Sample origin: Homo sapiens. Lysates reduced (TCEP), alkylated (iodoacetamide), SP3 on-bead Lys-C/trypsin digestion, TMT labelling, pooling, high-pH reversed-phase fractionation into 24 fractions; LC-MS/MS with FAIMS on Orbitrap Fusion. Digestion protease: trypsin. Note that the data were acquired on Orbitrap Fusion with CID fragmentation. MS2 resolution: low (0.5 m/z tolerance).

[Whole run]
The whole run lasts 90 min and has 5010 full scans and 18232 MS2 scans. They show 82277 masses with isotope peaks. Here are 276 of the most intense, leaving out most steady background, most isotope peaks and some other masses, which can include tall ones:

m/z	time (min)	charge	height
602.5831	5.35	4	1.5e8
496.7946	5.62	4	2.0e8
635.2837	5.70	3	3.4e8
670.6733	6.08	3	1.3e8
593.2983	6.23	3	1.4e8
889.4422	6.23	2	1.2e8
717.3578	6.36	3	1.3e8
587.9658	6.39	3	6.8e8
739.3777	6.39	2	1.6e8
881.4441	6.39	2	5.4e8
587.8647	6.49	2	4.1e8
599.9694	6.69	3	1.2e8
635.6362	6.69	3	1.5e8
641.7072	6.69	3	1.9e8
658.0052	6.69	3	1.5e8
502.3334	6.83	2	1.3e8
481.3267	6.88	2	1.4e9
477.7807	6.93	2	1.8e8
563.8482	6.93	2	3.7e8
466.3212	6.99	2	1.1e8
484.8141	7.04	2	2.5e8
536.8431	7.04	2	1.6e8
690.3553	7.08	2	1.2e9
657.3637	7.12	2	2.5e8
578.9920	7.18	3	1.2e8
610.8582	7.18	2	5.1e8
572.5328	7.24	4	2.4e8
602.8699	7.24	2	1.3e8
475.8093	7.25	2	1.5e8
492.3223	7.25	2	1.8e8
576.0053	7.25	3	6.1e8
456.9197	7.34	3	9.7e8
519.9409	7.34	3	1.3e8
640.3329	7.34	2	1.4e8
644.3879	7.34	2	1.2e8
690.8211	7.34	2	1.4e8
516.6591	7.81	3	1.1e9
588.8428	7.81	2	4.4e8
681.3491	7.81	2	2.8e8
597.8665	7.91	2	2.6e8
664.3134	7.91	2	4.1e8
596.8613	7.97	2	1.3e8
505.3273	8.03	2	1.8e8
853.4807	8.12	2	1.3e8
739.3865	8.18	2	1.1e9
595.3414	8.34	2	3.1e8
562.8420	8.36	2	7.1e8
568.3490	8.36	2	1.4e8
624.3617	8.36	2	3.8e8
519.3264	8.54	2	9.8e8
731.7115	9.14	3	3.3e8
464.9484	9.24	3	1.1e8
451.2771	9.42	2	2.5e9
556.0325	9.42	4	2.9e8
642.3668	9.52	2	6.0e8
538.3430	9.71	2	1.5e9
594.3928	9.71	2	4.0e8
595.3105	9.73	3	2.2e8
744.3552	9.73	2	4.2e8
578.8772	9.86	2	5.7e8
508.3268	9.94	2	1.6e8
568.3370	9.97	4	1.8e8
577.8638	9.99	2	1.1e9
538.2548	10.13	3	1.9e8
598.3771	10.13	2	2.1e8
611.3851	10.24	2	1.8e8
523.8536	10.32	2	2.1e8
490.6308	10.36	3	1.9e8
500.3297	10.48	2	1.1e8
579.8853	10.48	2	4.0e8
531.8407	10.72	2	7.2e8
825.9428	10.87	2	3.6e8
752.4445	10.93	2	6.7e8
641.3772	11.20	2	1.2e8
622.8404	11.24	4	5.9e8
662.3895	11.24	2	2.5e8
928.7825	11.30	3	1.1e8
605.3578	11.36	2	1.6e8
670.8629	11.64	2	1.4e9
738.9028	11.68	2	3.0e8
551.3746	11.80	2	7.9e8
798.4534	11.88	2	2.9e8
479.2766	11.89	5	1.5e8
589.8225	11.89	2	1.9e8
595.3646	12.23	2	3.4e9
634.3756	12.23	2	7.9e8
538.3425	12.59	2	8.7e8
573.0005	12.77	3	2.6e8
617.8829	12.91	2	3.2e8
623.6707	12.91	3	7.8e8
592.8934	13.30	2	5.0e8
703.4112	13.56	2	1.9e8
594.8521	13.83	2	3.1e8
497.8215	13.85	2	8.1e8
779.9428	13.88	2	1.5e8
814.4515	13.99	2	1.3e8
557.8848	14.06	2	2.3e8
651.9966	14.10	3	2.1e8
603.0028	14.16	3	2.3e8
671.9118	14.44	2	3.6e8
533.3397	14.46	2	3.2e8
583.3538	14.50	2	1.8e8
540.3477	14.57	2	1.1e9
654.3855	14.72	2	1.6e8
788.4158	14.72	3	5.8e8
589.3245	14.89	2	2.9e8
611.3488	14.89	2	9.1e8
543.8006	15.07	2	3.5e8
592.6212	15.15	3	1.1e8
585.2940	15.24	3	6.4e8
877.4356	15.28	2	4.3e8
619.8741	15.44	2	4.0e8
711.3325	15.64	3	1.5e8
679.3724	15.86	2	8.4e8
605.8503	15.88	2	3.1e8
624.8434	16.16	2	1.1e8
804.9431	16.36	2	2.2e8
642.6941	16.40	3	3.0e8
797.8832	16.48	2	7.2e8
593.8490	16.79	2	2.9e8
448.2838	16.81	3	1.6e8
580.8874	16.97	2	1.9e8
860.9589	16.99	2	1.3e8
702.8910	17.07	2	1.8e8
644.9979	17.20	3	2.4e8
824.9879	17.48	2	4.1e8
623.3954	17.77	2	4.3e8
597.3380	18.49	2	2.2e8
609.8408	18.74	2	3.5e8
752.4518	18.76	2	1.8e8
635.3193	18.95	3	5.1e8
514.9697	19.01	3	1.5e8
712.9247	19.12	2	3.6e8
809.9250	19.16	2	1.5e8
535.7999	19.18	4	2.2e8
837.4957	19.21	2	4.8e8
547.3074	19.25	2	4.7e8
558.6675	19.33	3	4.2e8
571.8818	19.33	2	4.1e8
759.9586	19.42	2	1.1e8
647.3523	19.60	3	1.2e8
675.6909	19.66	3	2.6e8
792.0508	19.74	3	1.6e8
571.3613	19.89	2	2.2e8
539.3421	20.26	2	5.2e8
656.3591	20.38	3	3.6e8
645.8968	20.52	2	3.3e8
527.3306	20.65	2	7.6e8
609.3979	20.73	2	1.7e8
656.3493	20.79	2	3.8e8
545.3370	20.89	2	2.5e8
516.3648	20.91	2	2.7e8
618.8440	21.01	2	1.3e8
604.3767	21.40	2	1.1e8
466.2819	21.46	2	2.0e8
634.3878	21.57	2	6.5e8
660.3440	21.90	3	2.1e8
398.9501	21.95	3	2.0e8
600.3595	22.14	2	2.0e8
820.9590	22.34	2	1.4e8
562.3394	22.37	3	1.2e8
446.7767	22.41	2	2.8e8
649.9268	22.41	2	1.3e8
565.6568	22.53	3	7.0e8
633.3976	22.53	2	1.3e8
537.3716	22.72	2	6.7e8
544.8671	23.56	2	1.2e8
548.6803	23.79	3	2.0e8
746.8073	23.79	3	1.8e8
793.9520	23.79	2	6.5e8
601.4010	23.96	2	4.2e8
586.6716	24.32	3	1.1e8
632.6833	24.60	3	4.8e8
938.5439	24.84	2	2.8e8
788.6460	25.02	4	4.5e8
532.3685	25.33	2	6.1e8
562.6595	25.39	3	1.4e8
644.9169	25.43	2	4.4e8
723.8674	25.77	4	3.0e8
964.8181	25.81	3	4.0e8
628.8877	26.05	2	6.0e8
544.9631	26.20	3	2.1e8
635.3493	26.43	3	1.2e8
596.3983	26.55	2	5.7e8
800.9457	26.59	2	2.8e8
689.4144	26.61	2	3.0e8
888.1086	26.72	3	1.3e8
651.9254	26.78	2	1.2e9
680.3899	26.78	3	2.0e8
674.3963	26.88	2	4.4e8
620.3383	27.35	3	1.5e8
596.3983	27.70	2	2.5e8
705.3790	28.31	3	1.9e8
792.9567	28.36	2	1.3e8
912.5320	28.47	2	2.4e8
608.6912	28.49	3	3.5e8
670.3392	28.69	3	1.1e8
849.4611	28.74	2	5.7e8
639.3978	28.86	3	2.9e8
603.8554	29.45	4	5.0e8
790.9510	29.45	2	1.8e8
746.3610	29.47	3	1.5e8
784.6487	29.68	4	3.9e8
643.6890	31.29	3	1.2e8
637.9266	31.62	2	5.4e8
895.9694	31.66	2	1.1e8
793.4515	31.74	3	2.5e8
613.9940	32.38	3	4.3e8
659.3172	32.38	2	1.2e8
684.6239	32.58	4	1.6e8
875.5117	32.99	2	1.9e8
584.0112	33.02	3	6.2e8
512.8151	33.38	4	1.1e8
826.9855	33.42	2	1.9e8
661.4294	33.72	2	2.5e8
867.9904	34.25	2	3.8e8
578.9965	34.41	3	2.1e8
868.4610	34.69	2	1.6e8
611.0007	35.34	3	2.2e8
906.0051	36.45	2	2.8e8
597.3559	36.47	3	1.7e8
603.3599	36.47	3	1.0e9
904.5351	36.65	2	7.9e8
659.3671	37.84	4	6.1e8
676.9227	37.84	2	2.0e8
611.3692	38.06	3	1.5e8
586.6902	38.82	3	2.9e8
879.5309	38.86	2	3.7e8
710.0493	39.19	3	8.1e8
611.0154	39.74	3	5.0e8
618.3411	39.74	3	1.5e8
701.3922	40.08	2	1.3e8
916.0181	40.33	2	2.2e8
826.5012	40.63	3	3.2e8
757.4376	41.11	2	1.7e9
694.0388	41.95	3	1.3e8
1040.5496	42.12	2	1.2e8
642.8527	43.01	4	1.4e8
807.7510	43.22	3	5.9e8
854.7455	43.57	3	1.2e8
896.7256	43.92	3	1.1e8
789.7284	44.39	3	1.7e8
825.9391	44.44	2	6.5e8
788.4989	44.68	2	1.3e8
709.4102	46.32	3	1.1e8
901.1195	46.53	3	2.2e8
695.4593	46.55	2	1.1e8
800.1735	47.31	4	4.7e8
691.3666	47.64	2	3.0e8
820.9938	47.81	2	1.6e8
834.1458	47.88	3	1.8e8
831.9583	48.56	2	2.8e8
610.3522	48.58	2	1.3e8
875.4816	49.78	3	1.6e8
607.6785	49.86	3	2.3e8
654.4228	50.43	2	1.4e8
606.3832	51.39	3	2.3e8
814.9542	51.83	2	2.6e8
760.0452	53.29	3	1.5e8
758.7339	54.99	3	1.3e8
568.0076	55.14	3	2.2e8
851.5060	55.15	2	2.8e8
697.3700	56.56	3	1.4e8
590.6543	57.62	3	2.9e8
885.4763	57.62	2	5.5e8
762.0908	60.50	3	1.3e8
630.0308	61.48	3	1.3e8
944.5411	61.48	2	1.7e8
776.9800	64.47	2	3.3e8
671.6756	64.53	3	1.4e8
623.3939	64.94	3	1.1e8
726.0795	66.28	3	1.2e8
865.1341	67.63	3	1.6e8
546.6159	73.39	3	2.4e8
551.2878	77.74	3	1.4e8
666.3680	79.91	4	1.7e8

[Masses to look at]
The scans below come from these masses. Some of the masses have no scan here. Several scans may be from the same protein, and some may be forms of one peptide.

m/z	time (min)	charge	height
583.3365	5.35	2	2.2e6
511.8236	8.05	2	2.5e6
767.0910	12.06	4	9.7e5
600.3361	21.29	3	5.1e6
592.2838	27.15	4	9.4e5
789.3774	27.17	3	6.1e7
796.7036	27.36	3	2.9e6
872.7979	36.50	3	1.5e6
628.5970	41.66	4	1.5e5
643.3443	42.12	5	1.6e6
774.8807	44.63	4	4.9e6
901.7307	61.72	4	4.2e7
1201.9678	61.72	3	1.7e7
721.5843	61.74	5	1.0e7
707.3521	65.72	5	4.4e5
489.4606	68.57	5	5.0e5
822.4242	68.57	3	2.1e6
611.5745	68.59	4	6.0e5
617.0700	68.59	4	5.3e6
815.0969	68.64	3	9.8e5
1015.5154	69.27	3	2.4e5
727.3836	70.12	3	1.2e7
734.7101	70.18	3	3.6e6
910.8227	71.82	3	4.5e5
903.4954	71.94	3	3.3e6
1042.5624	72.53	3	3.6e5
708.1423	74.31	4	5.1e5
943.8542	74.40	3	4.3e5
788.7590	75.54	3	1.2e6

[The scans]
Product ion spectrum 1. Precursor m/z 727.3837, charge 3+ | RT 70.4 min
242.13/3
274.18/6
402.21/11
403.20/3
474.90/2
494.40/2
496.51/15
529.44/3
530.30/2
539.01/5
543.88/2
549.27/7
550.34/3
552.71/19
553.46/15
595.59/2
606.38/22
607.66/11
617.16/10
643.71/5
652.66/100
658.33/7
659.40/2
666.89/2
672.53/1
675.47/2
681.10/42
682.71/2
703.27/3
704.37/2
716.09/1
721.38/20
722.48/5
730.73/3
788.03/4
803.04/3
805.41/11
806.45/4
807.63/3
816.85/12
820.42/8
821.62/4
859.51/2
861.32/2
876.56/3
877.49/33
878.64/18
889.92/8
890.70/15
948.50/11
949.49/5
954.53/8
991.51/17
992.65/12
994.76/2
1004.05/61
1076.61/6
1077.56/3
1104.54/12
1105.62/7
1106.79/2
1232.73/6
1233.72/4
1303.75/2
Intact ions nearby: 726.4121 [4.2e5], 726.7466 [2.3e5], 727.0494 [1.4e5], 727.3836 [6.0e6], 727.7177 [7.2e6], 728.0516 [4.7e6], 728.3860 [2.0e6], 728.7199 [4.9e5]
Annotated peaks:
  274.18 y2 +VR
  402.21 y3 +Q
  549.27 y4 +F
  606.38 y5 +G
  721.38 y6 +D
  820.42 y7 +V
  877.49 y8 +G
  948.50 y9 +A
  474.90 y9 2+
  539.01 y10 2+ +Q
  595.59 y11 2+ +L
  529.44 b3 +(tmt)-DAL
  658.33 b4 +E
  805.41 b5 +F
  991.51 b6 +W
  496.51 b6 2+
  1104.54 b7 +L
  552.71 b7 2+
  1232.73 b8 +Q
  617.16 b8 2+
  1303.75 b9 +A
  652.66 b9 2+
  681.10 b10 2+ +G
  788.03 b12 2+ +VD
  816.85 b13 2+ +G
  889.92 b14 2+ +F
  703.27 y6-H2O
  859.51 y8-H2O
  403.20 y3 isotope
  550.34 y4 isotope
  659.40 b4 isotope
  722.48 y6 isotope
  806.45 b5 isotope
  878.64 y8 isotope
  949.49 y9 isotope
  992.65 b6 isotope
  1105.62 b7 isotope
  1233.72 b8 isotope
Rank 1: (tmt)-DALEFWLQAGVDGFQVR
Estimated confidence: near certain, 99%
Source protein: Amino acid transporter heavy chain SLC3A2 (SLC3A2, P08195)

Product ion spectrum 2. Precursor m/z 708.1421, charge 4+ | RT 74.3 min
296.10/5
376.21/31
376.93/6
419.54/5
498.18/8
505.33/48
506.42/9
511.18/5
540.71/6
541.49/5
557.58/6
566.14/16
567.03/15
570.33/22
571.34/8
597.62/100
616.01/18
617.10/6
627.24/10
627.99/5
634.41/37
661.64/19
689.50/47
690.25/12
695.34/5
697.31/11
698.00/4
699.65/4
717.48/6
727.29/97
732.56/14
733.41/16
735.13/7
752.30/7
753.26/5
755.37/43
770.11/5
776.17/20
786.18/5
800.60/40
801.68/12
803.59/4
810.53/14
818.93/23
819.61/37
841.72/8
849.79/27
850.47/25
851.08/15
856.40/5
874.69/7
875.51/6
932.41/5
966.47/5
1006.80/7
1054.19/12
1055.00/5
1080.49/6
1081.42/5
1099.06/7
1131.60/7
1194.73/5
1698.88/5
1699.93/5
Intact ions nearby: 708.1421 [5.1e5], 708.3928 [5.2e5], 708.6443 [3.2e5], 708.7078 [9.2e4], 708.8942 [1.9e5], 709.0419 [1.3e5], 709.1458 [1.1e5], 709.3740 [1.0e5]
Annotated peaks:
  376.21 y1 +K(tmt)
  505.33 y2 +E
  634.41 y3 +E
  1131.60 y8
  566.14 y8 2+
  616.01 y9 2+ +V
  689.50 y10 2+ +F
  755.37 y11 2+ +M
  818.93 y12 2+ +Q
  932.41 y14 2+ +NL
  570.33 b3 +(tmt)-VQI
  966.47 b7
  1080.49 b8 +N
  597.62 b9 2+ +L
  661.64 b10 2+ +Q
  727.29 b11 2+ +M
  800.60 b12 2+ +F
  1698.88 b13 +V
  849.79 b13 2+
  1006.80 b16 2+ +PDT
  506.42 y2 isotope
  571.34 b3 isotope
  1699.93 b13 isotope
Rank 1: (tmt)-VQIPGLENLQMFVPDTLAEEK(tmt)
Estimated confidence: near certain, 99%
Source protein: Mitogen-activated protein kinase kinase kinase 4 (MAP3K4, Q9Y6R4)

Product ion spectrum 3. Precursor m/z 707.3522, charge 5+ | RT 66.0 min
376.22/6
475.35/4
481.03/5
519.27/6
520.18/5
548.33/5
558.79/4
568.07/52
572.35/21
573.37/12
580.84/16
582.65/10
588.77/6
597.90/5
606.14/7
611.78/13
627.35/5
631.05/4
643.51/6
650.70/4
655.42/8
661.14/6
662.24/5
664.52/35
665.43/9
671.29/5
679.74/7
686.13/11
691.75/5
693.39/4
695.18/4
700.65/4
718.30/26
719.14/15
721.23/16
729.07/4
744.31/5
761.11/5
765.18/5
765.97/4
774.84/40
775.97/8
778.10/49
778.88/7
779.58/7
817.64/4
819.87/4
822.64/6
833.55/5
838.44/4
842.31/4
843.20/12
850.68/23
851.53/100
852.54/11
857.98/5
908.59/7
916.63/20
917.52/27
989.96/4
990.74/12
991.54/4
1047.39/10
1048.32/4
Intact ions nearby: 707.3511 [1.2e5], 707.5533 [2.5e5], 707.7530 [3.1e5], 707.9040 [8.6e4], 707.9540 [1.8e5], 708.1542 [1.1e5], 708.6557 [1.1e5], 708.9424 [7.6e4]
Annotated peaks:
  833.55 y6
  568.07 y14 3+
  916.63 y15 2+ +M
  989.96 y16 2+ +F
  1047.39 y17 2+ +N
  664.52 b11 2+
  721.23 b12 2+ +L
  778.10 b13 2+ +N
Rank 1: (tmt)-LITHGLGGEGYLNFMGNEFGHPEWLDFPR
Estimated confidence: near certain, 99%
Source protein: 1,4-alpha-glucan-branching enzyme (GBE1, Q04446)

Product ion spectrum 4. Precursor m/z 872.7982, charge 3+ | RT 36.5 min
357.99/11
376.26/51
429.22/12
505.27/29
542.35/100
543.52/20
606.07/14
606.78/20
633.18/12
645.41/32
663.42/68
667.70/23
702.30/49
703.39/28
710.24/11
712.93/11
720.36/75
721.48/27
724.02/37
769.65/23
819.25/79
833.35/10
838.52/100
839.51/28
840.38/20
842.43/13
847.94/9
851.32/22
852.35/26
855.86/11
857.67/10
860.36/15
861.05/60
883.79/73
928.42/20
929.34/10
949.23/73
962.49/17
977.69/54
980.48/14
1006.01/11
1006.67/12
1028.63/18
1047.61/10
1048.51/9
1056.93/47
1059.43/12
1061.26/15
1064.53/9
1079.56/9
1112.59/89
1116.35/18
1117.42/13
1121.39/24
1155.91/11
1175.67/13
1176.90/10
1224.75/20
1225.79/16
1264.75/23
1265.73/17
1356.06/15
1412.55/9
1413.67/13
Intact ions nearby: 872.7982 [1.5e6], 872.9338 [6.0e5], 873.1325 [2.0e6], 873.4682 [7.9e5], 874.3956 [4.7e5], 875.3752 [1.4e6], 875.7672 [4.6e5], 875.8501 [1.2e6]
Annotated peaks:
  376.26 y1 +K(tmt)
  505.27 y2 +E
  663.42 y4 +GT
  720.36 y5 +G
  851.32 y6 +M
  980.48 y7 +E
  1079.56 y8 +V
  429.22 b2 +(tmt)-QA
  542.35 b3 +L
  838.52 b6 +PAQ
  1064.53 b8 +PE
  1264.75 b10 +SL
  633.18 b10 2+
  712.93 b11 2+ +C(cam)
  769.65 b12 2+ +I
  819.25 b13 2+ +V
  883.79 b14 2+ +E
  949.23 b15 2+ +M
  977.69 b16 2+ +G
  1006.01 b17 2+ +G
  1056.93 b18 2+ +T
  645.41 y4-H2O
  962.49 y7-H2O
  1047.61 b8-NH3 or b18-H2O 2+
  543.52 b3 isotope
  721.48 y5 isotope
  839.51 b6 isotope
  1265.73 b10 isotope
Rank 1: (tmt)-QALPAQPESLC(cam)IVEMGGTEK(tmt)
Estimated confidence: near certain, 99%
Source protein: Splicing factor 3B subunit 3 (SF3B3, Q15393)

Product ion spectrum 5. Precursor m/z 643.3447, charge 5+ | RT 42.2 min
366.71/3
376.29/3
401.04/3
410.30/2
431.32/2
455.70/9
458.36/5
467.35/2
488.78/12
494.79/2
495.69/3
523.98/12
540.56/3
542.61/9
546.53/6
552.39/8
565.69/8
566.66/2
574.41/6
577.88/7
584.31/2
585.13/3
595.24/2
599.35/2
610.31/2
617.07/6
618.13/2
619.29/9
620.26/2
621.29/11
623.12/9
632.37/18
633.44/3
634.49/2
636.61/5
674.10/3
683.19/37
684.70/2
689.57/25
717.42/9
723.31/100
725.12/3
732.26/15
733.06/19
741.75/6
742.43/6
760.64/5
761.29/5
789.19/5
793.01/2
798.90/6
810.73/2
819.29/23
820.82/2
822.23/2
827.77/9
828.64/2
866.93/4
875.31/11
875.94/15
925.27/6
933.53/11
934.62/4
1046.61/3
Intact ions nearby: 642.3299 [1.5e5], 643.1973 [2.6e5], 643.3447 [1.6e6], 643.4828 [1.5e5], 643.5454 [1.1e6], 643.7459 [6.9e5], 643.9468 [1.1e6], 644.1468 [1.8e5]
Annotated peaks: -
Rank 1: no peptide assigned

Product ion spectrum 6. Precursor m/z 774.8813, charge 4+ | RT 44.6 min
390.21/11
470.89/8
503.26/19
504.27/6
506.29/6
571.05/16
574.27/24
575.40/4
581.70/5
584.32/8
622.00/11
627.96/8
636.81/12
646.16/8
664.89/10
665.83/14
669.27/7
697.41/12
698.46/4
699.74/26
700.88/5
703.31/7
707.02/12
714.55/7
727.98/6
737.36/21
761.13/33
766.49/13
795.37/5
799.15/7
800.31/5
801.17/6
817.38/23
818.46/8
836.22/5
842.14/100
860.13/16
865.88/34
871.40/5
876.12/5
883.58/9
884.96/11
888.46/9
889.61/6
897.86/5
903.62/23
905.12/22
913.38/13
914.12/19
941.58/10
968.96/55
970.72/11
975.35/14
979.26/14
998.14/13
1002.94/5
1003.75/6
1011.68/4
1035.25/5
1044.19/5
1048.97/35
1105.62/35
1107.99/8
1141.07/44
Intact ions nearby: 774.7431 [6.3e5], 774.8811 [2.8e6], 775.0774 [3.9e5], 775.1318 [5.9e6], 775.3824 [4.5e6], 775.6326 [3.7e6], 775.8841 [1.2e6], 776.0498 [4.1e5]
Annotated peaks:
  390.21 y3 +NTR
  503.26 y4 +I
  574.27 y5 +A
  703.31 y6 +E
  817.38 y7 +N
  888.46 y8 +A
  727.98 y13 2+
  884.96 y16 2+ +ANE
  913.38 y17 2+ +G
  979.26 y18 2+ +M
  1107.99 y21 2+ +GAE
  584.32 b3 +(tmt)-PAW
  697.41 b4 +L
  883.58 b5 +W
  1011.68 b7 +GA
  968.96 b16 2+
  1048.97 b17 2+ +C(cam)
  871.40 y8-NH3
  504.27 y4 isotope
  575.40 y5 isotope
  698.46 b4 isotope
  818.46 y7 isotope
  889.61 y8 isotope
Rank 1: (tmt)-PAWLWGAEMGANEHGVC(cam)IANEAINTR
Estimated confidence: near certain, 99%
Source protein: Secernin-1 (SCRN1, Q12765)

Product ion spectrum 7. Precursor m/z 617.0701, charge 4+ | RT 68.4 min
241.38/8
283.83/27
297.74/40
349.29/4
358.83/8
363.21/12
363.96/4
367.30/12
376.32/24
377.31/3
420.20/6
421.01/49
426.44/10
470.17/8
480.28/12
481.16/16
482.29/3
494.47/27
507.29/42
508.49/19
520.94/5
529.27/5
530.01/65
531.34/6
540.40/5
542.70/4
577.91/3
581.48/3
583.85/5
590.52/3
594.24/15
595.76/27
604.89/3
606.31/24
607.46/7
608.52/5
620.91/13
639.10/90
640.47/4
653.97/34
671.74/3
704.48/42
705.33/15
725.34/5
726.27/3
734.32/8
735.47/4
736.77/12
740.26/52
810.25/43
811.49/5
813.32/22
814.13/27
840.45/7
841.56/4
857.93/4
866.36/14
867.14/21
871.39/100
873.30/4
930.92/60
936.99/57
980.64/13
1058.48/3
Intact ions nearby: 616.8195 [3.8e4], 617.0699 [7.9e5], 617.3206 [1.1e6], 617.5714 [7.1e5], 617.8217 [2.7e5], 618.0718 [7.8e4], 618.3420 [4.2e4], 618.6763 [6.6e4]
Annotated peaks: -
Rank 1: none found

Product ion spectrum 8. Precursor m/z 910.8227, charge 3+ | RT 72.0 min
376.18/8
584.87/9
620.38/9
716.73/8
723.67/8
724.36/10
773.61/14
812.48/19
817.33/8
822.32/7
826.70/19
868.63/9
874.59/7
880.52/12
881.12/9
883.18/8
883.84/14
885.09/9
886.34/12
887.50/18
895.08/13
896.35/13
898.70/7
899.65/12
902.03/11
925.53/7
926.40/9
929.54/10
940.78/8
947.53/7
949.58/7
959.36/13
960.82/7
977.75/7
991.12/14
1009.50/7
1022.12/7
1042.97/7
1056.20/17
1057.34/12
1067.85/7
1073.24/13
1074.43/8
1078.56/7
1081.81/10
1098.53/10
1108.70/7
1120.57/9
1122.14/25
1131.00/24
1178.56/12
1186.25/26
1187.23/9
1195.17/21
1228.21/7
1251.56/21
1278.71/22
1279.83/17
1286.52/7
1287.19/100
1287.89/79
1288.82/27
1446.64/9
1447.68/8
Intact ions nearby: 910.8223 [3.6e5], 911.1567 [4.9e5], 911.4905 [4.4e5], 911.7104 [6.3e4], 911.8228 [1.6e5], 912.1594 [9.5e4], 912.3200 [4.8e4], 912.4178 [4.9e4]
Annotated peaks:
  376.18 y1 +K(tmt)
  620.38 y3 +ML
  1446.64 y11
  723.67 y11 2+
  773.61 y12 2+ +V
  1131.00 y18 2+
  812.48 b5
  925.53 b6 +I
  1056.20 b17 2+
  1178.56 b19 2+ +ML
  1447.68 y11 isotope
Rank 1: (tmt)-LQNLNIFLVGC(cam)GAIGC(cam)EMLK(tmt) + a sodium ion in place of a proton (+21.982 Da) (site open)
Estimated confidence: toss-up, 40%
Source protein: Ubiquitin-like modifier-activating enzyme 6 (UBA6, A0AVT1), if the peptide is right

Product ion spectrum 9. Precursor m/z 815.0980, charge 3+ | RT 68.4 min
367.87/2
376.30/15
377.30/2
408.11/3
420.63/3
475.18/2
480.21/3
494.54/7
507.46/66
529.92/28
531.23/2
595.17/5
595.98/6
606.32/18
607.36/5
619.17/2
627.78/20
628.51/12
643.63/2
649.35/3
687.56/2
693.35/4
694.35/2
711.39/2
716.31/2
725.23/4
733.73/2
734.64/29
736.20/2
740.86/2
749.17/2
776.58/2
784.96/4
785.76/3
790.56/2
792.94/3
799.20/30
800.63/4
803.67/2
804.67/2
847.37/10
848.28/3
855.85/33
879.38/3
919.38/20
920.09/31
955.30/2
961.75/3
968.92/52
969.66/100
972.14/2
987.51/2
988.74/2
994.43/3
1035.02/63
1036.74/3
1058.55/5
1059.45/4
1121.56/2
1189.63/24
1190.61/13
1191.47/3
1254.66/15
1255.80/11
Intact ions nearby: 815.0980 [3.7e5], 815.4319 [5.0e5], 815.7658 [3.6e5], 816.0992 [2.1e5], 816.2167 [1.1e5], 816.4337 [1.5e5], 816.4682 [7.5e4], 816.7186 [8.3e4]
Annotated peaks:
  376.30 y1 +K(tmt)
  507.46 y2 +M
  606.32 y3 +V
  734.64 y4 +Q
  367.87 y4 2+
  847.37 y5 +I
  994.43 y6 +F
  1254.66 y8 +PY
  627.78 y8 2+
  693.35 y9 2+ +M
  1058.55 b7
  529.92 b7 2+
  1189.63 b8 +M
  799.20 b11 2+ +PYF
  855.85 b12 2+ +I
  919.38 b13 2+ +Q
  968.92 b14 2+ +V
  377.30 y1 isotope
  607.36 y3 isotope
  848.28 y5 isotope
  1059.45 b7 isotope
  1190.61 b8 isotope
  1255.80 y8 isotope
Rank 1: (tmt)-HNIMDFAMPYFIQVMK(tmt)
Estimated confidence: near certain, 99%
Source protein: Clathrin heavy chain 1 (CLTC, Q00610)

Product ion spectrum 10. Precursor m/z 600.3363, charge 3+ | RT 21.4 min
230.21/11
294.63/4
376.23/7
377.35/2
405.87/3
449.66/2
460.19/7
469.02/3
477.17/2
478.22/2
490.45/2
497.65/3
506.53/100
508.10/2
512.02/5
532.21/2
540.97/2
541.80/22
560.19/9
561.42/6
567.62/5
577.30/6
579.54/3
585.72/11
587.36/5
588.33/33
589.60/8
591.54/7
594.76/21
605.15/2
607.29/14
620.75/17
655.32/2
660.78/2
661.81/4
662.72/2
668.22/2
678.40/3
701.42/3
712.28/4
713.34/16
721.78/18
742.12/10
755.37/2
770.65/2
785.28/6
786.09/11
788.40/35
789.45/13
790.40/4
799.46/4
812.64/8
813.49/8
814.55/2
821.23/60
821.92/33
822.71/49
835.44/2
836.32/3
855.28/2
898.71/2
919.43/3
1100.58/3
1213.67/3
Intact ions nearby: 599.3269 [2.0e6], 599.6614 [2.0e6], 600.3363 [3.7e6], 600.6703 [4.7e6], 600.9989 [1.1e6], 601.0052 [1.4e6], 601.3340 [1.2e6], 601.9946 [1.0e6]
Annotated peaks: -
Rank 1: no confident match

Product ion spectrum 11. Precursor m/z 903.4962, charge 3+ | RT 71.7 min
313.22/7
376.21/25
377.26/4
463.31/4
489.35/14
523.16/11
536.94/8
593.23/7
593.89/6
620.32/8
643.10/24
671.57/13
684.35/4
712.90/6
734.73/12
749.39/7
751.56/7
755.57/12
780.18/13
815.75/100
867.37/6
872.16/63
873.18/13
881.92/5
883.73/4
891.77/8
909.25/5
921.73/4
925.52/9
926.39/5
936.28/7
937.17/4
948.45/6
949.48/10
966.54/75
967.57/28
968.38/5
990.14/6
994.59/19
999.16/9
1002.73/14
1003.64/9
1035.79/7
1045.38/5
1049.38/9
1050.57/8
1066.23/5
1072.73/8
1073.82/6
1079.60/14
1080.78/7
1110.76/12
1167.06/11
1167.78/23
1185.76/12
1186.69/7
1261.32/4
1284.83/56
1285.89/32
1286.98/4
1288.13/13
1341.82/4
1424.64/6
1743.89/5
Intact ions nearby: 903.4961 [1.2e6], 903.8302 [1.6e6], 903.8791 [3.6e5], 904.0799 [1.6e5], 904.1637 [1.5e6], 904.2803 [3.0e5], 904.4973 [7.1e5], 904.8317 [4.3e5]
Annotated peaks:
  376.21 y1 +K(tmt)
  489.35 y2 +L
  620.32 y3 +M
  749.39 y4 +E
  966.54 y6 +GC(cam)
  1079.60 y7 +I
  684.35 y10 2+ +C(cam)GA
  1424.64 y11 +G
  712.90 y11 2+
  925.52 b6
  463.31 b6 2+
  1072.73 b7 +F
  536.94 b7 2+
  1185.76 b8 +L
  1284.83 b9 +V
  643.10 b9 2+
  1341.82 b10 +G
  671.57 b10 2+
  751.56 b11 2+ +C(cam)
  780.18 b12 2+ +G
  815.75 b13 2+ +A
  872.16 b14 2+ +I
  1167.06 b19 2+
  948.45 y6-H2O
  1167.78 b8-H2O
  891.77 b15-H2O 2+
  949.48 y6-NH3 or y15 2+
  1110.76 b18 2+ or y18-H2O 2+
  377.26 y1 isotope
  926.39 b6 isotope
  967.57 y6 isotope
  1073.82 b7 isotope
  1080.78 y7 isotope
  1186.69 b8 isotope
  1285.89 b9 isotope
Rank 1: (tmt)-LQNLNIFLVGC(cam)GAIGC(cam)EMLK(tmt)
Estimated confidence: near certain, 99%
Source protein: Ubiquitin-like modifier-activating enzyme 6 (UBA6, A0AVT1)

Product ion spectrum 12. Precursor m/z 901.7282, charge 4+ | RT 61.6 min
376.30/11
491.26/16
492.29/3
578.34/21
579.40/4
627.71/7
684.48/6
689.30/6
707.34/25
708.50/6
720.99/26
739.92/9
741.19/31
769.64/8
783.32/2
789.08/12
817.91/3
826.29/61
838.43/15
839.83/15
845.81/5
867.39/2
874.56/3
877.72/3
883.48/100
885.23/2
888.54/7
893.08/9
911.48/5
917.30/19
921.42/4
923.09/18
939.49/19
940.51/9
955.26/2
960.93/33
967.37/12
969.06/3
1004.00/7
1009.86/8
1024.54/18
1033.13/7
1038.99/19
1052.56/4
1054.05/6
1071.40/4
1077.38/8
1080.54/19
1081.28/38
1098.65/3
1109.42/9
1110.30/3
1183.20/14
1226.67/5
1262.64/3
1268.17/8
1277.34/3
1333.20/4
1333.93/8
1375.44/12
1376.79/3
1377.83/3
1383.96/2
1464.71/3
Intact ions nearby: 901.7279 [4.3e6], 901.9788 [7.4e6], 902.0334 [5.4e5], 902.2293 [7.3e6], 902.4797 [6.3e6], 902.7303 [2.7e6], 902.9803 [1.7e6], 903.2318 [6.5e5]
Annotated peaks:
  376.30 y1 +K(tmt)
  491.26 y2 +D
  578.34 y3 +S
  707.34 y4 +E
  838.43 y5 +M
  939.49 y6 +T
  1052.56 y7 +L
  684.48 b9 2+
  741.19 b10 2+ +L
  769.64 b11 2+ +G
  826.29 b12 2+ +I
  883.48 b13 2+ +N
  967.37 b15 2+ +PA
  1024.54 b16 2+ +N
  1080.54 b17 2+ +I
  1109.42 b18 2+ +G
  1333.20 b22 2+
  1383.96 b23 2+ +T
  689.30 y4-H2O
  921.42 y6-H2O
  911.48 y15-H2O 2+
  867.39 b5-NH3
  492.29 y2 isotope
  579.40 y3 isotope
  708.50 y4 isotope
  940.51 y6 isotope
Rank 1: (tmt)-FQEHLQLQNLGINPANIGFSTLTMESDK(tmt)
Estimated confidence: near certain, 99%
Source protein: Clathrin heavy chain 1 (CLTC, Q00610)

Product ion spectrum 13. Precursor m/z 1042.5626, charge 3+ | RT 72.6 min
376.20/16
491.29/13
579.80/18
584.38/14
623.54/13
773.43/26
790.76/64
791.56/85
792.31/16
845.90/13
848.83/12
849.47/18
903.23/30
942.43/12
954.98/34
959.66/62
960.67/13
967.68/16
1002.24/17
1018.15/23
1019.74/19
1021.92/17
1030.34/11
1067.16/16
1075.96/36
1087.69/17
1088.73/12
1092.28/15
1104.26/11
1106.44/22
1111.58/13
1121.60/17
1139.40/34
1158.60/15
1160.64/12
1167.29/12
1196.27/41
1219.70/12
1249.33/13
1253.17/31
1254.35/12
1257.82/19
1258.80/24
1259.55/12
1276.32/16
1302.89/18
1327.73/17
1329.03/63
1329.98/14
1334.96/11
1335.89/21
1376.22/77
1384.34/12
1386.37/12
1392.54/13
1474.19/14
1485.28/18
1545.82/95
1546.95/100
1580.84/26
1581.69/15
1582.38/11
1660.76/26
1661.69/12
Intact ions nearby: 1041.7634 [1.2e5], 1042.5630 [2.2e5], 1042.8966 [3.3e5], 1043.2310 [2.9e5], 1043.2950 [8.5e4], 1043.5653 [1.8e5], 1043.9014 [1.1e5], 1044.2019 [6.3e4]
Annotated peaks:
  376.20 y1 +K(tmt)
  491.29 y2 +D
  849.47 y5 +NIM
  1106.44 y7 +EQ
  1219.70 y8 +L
  1545.82 y11 +PQT
  773.43 y11 2+
  1660.76 y12 +D
  1335.89 y21 2+
  1392.54 y22 2+ +L
  584.38 b3 +(tmt)-LLQ
  959.66 b6 +FLD
  1087.69 b7 +Q
  1158.60 b8 +A
  1257.82 b9 +V
  1580.84 b12 +AHD
  790.76 b12 2+
  903.23 b14 2+ +PQ
  1139.40 b18 2+
  1196.27 b19 2+ +N
  1253.17 b20 2+ +I
  960.67 b6 isotope
  1088.73 b7 isotope
  1546.95 y11 isotope
  1581.69 b12 isotope
  1661.69 y12 isotope
Rank 1: (tmt)-LLQFLDQAVAHDPQTLEQNIMDK(tmt)
Estimated confidence: near certain, 99%
Source protein: Integrator complex subunit 1 (INTS1, Q8N201)

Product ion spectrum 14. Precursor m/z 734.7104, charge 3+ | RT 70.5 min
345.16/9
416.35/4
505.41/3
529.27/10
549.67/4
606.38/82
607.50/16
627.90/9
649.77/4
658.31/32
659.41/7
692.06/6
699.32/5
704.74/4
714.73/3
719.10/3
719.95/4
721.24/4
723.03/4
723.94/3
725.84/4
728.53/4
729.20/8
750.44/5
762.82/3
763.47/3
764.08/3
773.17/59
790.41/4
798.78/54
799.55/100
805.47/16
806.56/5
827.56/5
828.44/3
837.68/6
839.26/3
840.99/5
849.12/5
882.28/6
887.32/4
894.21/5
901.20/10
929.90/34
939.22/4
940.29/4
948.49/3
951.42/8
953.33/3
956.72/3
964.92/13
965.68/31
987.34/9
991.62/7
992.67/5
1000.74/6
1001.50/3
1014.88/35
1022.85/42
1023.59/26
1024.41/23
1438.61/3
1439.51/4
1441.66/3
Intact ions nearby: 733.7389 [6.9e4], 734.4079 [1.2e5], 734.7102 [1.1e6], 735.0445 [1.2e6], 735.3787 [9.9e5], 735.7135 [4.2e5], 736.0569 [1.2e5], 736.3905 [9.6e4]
Annotated peaks: -
Rank 1: unknown

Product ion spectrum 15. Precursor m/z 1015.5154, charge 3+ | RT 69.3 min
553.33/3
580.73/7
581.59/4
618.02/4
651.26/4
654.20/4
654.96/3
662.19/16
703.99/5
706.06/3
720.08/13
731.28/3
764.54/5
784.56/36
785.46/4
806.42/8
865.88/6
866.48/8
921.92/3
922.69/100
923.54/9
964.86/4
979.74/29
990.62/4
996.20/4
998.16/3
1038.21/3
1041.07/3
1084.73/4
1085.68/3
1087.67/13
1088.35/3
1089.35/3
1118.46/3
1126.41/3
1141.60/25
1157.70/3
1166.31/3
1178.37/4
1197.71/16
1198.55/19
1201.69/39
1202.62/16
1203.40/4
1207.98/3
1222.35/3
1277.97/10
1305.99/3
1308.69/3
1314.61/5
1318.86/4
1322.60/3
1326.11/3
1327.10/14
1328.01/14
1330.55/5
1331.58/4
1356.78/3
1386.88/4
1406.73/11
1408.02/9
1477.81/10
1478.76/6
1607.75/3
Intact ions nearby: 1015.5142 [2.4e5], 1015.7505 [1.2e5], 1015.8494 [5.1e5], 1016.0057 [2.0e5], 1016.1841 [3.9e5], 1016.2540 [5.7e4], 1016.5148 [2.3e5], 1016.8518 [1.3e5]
Annotated peaks:
  651.26 y6
  764.54 y7 +L
  990.62 y9 +LL
  1087.67 y10 +P
  1201.69 y11 +N
  1477.81 y13 +YI
  618.02 b8 2+
  720.08 b10 2+ +GF
  784.56 b11 2+ +E
  865.88 b12 2+ +Y
  922.69 b13 2+ +I
  979.74 b14 2+ +N
  1084.73 b16 2+ +PL
  1197.71 b18 2+ +LL
  1202.62 y11 isotope
  1478.76 y13 isotope
Rank 1: (tmt)-RIDQSEFEGFEYINPLLLSTEESV
Estimated confidence: very likely, 90%
Source protein: Protein kinase C zeta type (PRKCZ, Q05513)

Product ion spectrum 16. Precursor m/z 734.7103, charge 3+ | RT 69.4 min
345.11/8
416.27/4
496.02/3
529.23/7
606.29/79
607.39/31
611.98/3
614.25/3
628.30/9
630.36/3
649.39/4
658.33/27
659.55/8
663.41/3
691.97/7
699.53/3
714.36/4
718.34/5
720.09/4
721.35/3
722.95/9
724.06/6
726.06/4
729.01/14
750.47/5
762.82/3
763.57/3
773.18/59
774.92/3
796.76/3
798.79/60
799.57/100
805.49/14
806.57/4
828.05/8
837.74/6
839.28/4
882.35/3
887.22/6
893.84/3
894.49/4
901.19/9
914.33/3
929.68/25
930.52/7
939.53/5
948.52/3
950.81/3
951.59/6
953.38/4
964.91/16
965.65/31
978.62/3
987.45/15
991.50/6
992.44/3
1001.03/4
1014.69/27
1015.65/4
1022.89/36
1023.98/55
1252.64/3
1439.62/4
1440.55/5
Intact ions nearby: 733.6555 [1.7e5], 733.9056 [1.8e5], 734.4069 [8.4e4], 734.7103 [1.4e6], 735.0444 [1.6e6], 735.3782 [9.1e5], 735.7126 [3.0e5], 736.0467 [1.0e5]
Annotated peaks: -
Rank 1: unidentified

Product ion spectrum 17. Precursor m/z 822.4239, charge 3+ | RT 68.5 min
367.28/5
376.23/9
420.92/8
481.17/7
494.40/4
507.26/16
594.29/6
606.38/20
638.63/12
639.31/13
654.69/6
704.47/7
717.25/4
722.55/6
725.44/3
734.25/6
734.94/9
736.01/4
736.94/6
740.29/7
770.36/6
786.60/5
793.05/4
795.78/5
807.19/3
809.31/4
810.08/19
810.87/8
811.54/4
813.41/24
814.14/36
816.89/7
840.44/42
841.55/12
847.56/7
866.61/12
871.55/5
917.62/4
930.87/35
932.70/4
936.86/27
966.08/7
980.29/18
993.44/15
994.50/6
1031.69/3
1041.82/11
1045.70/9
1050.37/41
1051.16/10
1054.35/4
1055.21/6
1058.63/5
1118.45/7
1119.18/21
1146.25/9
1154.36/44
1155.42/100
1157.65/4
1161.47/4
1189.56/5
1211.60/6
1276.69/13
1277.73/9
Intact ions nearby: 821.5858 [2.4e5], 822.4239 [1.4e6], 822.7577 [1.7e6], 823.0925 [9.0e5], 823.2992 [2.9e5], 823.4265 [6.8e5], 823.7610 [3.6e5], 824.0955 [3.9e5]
Annotated peaks: -
Rank 1: no peptide assigned

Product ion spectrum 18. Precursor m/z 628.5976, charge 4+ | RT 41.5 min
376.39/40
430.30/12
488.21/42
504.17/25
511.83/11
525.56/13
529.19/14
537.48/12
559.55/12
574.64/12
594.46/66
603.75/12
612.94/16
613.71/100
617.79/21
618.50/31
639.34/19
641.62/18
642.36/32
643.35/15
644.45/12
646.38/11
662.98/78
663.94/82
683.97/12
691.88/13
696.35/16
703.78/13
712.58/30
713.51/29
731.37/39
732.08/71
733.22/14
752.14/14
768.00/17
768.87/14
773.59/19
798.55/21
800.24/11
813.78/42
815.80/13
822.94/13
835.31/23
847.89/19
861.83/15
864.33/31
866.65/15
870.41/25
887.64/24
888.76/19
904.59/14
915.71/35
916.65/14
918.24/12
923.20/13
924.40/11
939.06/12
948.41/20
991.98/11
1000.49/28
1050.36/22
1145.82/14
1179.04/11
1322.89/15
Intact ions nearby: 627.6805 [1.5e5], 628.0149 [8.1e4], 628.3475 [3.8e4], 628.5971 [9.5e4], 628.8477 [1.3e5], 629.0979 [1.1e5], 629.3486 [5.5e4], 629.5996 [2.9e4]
Annotated peaks:
  376.39 y1 +K(tmt)
  613.71 y9 2+
  662.98 y10 2+ +V
  731.37 y11 2+ +H
  488.21 y11 3+
  991.98 y15 2+
  430.30 b2 +(tmt)-AE
  642.36 b4 +VI
  773.59 b5 +M
  887.64 b6 +N
  594.46 b8 2+ +YH
  798.55 b12 2+
  847.89 b13 2+ +V
  904.59 b14 2+ +L
  948.41 b15 2+ +S
  870.41 y13 2+ or b6-NH3
  643.35 b4 isotope
Rank 1: (tmt)-AEVIMNYHVGETVLSLQK(tmt) with a sodium ion in place of a proton (+21.982 Da); the site is not settled
Estimated confidence: very likely, 90%
Source protein: Splicing factor 3B subunit 3 (SF3B3, Q15393)

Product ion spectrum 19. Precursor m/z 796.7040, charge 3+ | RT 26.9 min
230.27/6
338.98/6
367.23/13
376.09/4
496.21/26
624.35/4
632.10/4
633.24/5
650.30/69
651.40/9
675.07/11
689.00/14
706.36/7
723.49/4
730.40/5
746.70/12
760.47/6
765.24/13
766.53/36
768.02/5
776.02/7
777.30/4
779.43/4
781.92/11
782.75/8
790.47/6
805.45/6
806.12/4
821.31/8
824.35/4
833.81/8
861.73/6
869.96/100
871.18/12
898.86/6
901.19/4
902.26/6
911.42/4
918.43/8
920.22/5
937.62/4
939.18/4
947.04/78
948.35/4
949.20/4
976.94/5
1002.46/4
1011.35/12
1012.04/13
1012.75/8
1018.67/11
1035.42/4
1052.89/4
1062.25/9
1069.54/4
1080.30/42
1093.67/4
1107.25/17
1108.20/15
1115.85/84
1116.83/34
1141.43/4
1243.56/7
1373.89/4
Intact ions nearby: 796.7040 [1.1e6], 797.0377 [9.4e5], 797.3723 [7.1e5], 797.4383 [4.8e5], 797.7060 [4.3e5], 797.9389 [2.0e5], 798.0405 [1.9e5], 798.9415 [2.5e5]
Annotated peaks: -
Rank 1: not identified

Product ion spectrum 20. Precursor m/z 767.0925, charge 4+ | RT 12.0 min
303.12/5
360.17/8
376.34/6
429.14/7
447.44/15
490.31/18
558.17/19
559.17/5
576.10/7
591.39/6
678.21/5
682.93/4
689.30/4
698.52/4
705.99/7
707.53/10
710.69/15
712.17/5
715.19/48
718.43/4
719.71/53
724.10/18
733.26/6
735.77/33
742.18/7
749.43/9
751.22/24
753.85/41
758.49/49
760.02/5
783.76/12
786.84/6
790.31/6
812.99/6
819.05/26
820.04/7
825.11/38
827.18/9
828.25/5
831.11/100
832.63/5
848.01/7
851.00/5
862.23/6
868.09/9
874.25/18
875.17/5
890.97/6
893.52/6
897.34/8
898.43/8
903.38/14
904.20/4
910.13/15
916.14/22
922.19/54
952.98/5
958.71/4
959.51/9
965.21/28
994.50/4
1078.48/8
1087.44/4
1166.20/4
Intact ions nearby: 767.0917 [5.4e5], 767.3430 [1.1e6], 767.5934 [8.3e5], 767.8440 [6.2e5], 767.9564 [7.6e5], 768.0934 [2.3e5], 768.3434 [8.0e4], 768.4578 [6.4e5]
Annotated peaks:
  490.31 y2 +NK(tmt)
  735.77 y5 +GST
  707.53 y11 2+
  751.22 y12 2+ +S
  786.84 y13 2+ +A
  831.11 y22 3+
  922.19 y25 3+ +GSE
  965.21 y26 3+ +E
  447.44 b4
  783.76 b15 2+
  827.18 b16 2+ +S
  1166.20 b22 2+
Rank 1: (ac)-MEGSEPVAAHQGEEASC(cam)SSWGTGSTNK(tmt)
Estimated confidence: near certain, 99%
Source protein: Ubiquitin-like modifier-activating enzyme 6 (UBA6, A0AVT1)

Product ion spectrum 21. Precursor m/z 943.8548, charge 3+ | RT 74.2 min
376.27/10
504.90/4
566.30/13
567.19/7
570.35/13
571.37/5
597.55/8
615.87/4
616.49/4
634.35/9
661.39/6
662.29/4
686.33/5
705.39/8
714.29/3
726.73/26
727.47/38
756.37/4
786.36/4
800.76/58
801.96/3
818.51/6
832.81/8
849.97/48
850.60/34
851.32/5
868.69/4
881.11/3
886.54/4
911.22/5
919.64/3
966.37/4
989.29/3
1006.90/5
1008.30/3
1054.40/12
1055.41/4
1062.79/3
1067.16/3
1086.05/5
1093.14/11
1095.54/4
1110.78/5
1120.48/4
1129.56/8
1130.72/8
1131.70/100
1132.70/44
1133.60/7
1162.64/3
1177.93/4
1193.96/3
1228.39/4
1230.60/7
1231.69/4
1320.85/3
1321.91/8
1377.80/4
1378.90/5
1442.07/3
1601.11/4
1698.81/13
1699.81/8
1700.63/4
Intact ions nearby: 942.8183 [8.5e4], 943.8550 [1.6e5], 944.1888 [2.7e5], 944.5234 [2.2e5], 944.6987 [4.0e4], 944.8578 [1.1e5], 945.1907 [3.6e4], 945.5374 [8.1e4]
The same neutral mass as scan 2, at another charge and at about the same time. Shared peaks include scan 2's b12 2+, b13, b13 2+, y1, y3, y8, y8 2+ and y9 2+.
Annotated peaks:
  376.27 y1 +K(tmt)
  634.35 y3 +EE
  705.39 y4 +A
  818.51 y5 +L
  919.64 y6 +T
  1131.70 y8 +PD
  566.30 y8 2+
  1230.60 y9 +V
  615.87 y9 2+
  1377.80 y10 +F
  1130.72 y18 2+
  570.35 b3 +(tmt)-VQI
  1321.91 b10
  661.39 b10 2+
  726.73 b11 2+ +M
  800.76 b12 2+ +F
  1698.81 b13 +V
  849.97 b13 2+
  1054.40 b17-H2O 2+
  571.37 b3 isotope
  1132.70 y8 isotope
  1231.69 y9 isotope
  1699.81 b13 isotope
Rank 1: (tmt)-VQIPGLENLQMFVPDTLAEEK(tmt)
Estimated confidence: near certain, 99%
Source protein: Mitogen-activated protein kinase kinase kinase 4 (MAP3K4, Q9Y6R4)

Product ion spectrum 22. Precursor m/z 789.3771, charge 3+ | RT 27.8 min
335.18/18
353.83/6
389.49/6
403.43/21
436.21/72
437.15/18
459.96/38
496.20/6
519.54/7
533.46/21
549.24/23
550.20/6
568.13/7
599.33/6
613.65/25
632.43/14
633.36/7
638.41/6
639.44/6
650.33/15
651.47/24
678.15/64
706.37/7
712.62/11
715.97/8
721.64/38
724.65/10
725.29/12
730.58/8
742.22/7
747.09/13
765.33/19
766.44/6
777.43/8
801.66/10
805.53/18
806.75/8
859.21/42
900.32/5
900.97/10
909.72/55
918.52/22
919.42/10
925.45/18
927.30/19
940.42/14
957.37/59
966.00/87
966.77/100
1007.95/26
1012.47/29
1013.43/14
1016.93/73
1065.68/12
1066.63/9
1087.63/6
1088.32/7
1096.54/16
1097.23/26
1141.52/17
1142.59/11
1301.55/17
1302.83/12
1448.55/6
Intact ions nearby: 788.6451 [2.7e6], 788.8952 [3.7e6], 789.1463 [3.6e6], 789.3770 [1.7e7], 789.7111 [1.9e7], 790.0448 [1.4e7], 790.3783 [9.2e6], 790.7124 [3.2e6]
Annotated peaks:
  335.18 y2 +C(cam)R
  436.21 y3 +T
  549.24 y4 +L
  650.33 y5 +T
  765.33 y6 +D
  925.45 y7 +C(cam)
  1012.47 y8 +S
  1141.52 y9 +E
  1301.55 y10 +C(cam)
  651.47 y10 2+
  1448.55 y11 +F
  724.65 y11 2+
  496.20 b2 +(tmt)-HE
  706.37 b4 +PL
  353.83 b4 2+
  805.53 b5 +V
  403.43 b5 2+
  918.52 b6 +L
  459.96 b6 2+
  1065.68 b7 +F
  533.46 b7 2+
  613.65 b8 2+ +C(cam)
  678.15 b9 2+ +E
  721.64 b10 2+ +S
  801.66 b11 2+ +C(cam)
  859.21 b12 2+ +D
  909.72 b13 2+ +T
  966.00 b14 2+ +L
  1016.93 b15 2+ +T
  1096.54 b16 2+ +C(cam)
  632.43 y5-H2O
  715.97 y11-H2O 2+
  712.62 b10-H2O 2+
  1087.63 b16-H2O 2+
  777.43 a5
  437.15 y3 isotope
  550.20 y4 isotope
  766.44 y6 isotope
  919.42 b6 isotope
  1013.43 y8 isotope
  1066.63 b7 isotope
  1142.59 y9 isotope
Rank 1: (tmt)-HEPLVLFC(cam)ESC(cam)DTLTC(cam)R
Estimated confidence: near certain, 99%
Source protein: Transcription intermediary factor 1-beta (TRIM28, Q13263)

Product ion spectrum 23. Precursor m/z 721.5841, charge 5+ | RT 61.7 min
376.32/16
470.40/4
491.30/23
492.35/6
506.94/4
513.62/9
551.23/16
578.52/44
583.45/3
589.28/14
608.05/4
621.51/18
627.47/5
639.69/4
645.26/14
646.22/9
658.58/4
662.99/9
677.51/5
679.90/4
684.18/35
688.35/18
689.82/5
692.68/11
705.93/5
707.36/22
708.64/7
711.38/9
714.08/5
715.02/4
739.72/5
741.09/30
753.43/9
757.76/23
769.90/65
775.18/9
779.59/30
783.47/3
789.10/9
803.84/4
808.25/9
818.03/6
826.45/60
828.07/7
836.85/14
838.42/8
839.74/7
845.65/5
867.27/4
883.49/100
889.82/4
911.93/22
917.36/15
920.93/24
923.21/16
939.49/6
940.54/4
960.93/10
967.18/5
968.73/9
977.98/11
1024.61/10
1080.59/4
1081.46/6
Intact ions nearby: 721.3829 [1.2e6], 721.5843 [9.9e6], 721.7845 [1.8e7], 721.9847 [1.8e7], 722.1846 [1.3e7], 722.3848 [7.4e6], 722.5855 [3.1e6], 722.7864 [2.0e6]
Same neutral mass as scan 12, in a different charge state and at about the same time. Recurring here: that scan's b15 2+, b17 2+, y1, y2, y3, y4, y5 and y6.
Annotated peaks:
  376.32 y1 +K(tmt)
  491.30 y2 +D
  578.52 y3 +S
  707.36 y4 +E
  838.42 y5 +M
  939.49 y6 +T
  779.59 y12 2+
  920.93 y15 2+ +PAN
  977.98 y16 2+ +N
  506.94 b6 2+
  627.47 b8 2+ +LQ
  684.18 b9 2+ +N
  741.09 b10 2+ +L
  769.90 b11 2+ +G
  826.45 b12 2+ +I
  967.18 b15 2+ +NPA
  1080.59 b17 2+ +NI
  753.43 b4-H2O
  492.35 y2 isotope
  940.54 y6 isotope
Rank 1: (tmt)-FQEHLQLQNLGINPANIGFSTLTMESDK(tmt)
Estimated confidence: near certain, 99%
Source protein: Clathrin heavy chain 1 (CLTC, Q00610)

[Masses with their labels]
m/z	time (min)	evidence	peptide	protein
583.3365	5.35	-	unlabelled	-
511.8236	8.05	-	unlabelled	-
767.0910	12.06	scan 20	(ac)-MEGSEPVAAHQGEEASC(cam)SSWGTGSTNK(tmt)	UBA6
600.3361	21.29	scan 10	unlabelled	-
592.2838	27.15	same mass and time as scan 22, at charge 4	(tmt)-HEPLVLFC(cam)ESC(cam)DTLTC(cam)R	TRIM28
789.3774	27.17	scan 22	(tmt)-HEPLVLFC(cam)ESC(cam)DTLTC(cam)R	TRIM28
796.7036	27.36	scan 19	unlabelled	-
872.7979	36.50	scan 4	(tmt)-QALPAQPESLC(cam)IVEMGGTEK(tmt)	SF3B3
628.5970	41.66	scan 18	(tmt)-AEVIMNYHVGETVLSLQK(tmt) plus a sodium ion in place of a proton (+21.982 Da), site not determined	SF3B3
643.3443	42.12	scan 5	unlabelled	-
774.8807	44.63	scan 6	(tmt)-PAWLWGAEMGANEHGVC(cam)IANEAINTR	SCRN1
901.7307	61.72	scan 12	(tmt)-FQEHLQLQNLGINPANIGFSTLTMESDK(tmt)	CLTC
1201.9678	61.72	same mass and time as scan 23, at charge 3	(tmt)-FQEHLQLQNLGINPANIGFSTLTMESDK(tmt)	CLTC
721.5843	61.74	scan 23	(tmt)-FQEHLQLQNLGINPANIGFSTLTMESDK(tmt)	CLTC
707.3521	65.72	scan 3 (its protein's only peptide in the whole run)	(tmt)-LITHGLGGEGYLNFMGNEFGHPEWLDFPR	GBE1 (rests on one peptide)
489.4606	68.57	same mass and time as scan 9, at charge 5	(tmt)-HNIMDFAMPYFIQVMK(tmt)	CLTC
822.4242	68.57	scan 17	unlabelled	-
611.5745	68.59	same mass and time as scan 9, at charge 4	(tmt)-HNIMDFAMPYFIQVMK(tmt)	CLTC
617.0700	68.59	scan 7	unlabelled	-
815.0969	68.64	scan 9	(tmt)-HNIMDFAMPYFIQVMK(tmt)	CLTC
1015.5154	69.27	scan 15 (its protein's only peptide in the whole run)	(tmt)-RIDQSEFEGFEYINPLLLSTEESV	PRKCZ (rests on one peptide)
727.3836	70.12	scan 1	(tmt)-DALEFWLQAGVDGFQVR	SLC3A2
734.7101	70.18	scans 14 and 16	unlabelled	-
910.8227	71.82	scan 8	(tmt)-LQNLNIFLVGC(cam)GAIGC(cam)EMLK(tmt) + a sodium ion in place of a proton (+21.982 Da) (site open) (only a guess)	UBA6, if the peptide is right
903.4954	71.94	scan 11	(tmt)-LQNLNIFLVGC(cam)GAIGC(cam)EMLK(tmt)	UBA6
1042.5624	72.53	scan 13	(tmt)-LLQFLDQAVAHDPQTLEQNIMDK(tmt)	INTS1
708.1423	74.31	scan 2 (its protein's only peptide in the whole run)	(tmt)-VQIPGLENLQMFVPDTLAEEK(tmt)	MAP3K4 (rests on one peptide)
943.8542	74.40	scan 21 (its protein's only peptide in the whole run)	(tmt)-VQIPGLENLQMFVPDTLAEEK(tmt)	MAP3K4 (rests on one peptide)
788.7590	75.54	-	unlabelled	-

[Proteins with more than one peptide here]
- Scans 4 and 18: 2 peptides of Splicing factor 3B subunit 3 (SF3B3, Q15393). These scans cover residues 631-650 and 1089-1106 of its 1217 residues.
- Scans 9, 12 and 23: 2 peptides of Clathrin heavy chain 1 (CLTC, Q00610). These scans cover residues 9-36 and 1589-1604 of its 1675 residues.
- Scans 11 and 20: 2 peptides of Ubiquitin-like modifier-activating enzyme 6 (UBA6, A0AVT1). These scans cover residues 1-27 and 458-477 of its 1052 residues. Scan 8 may belong here too.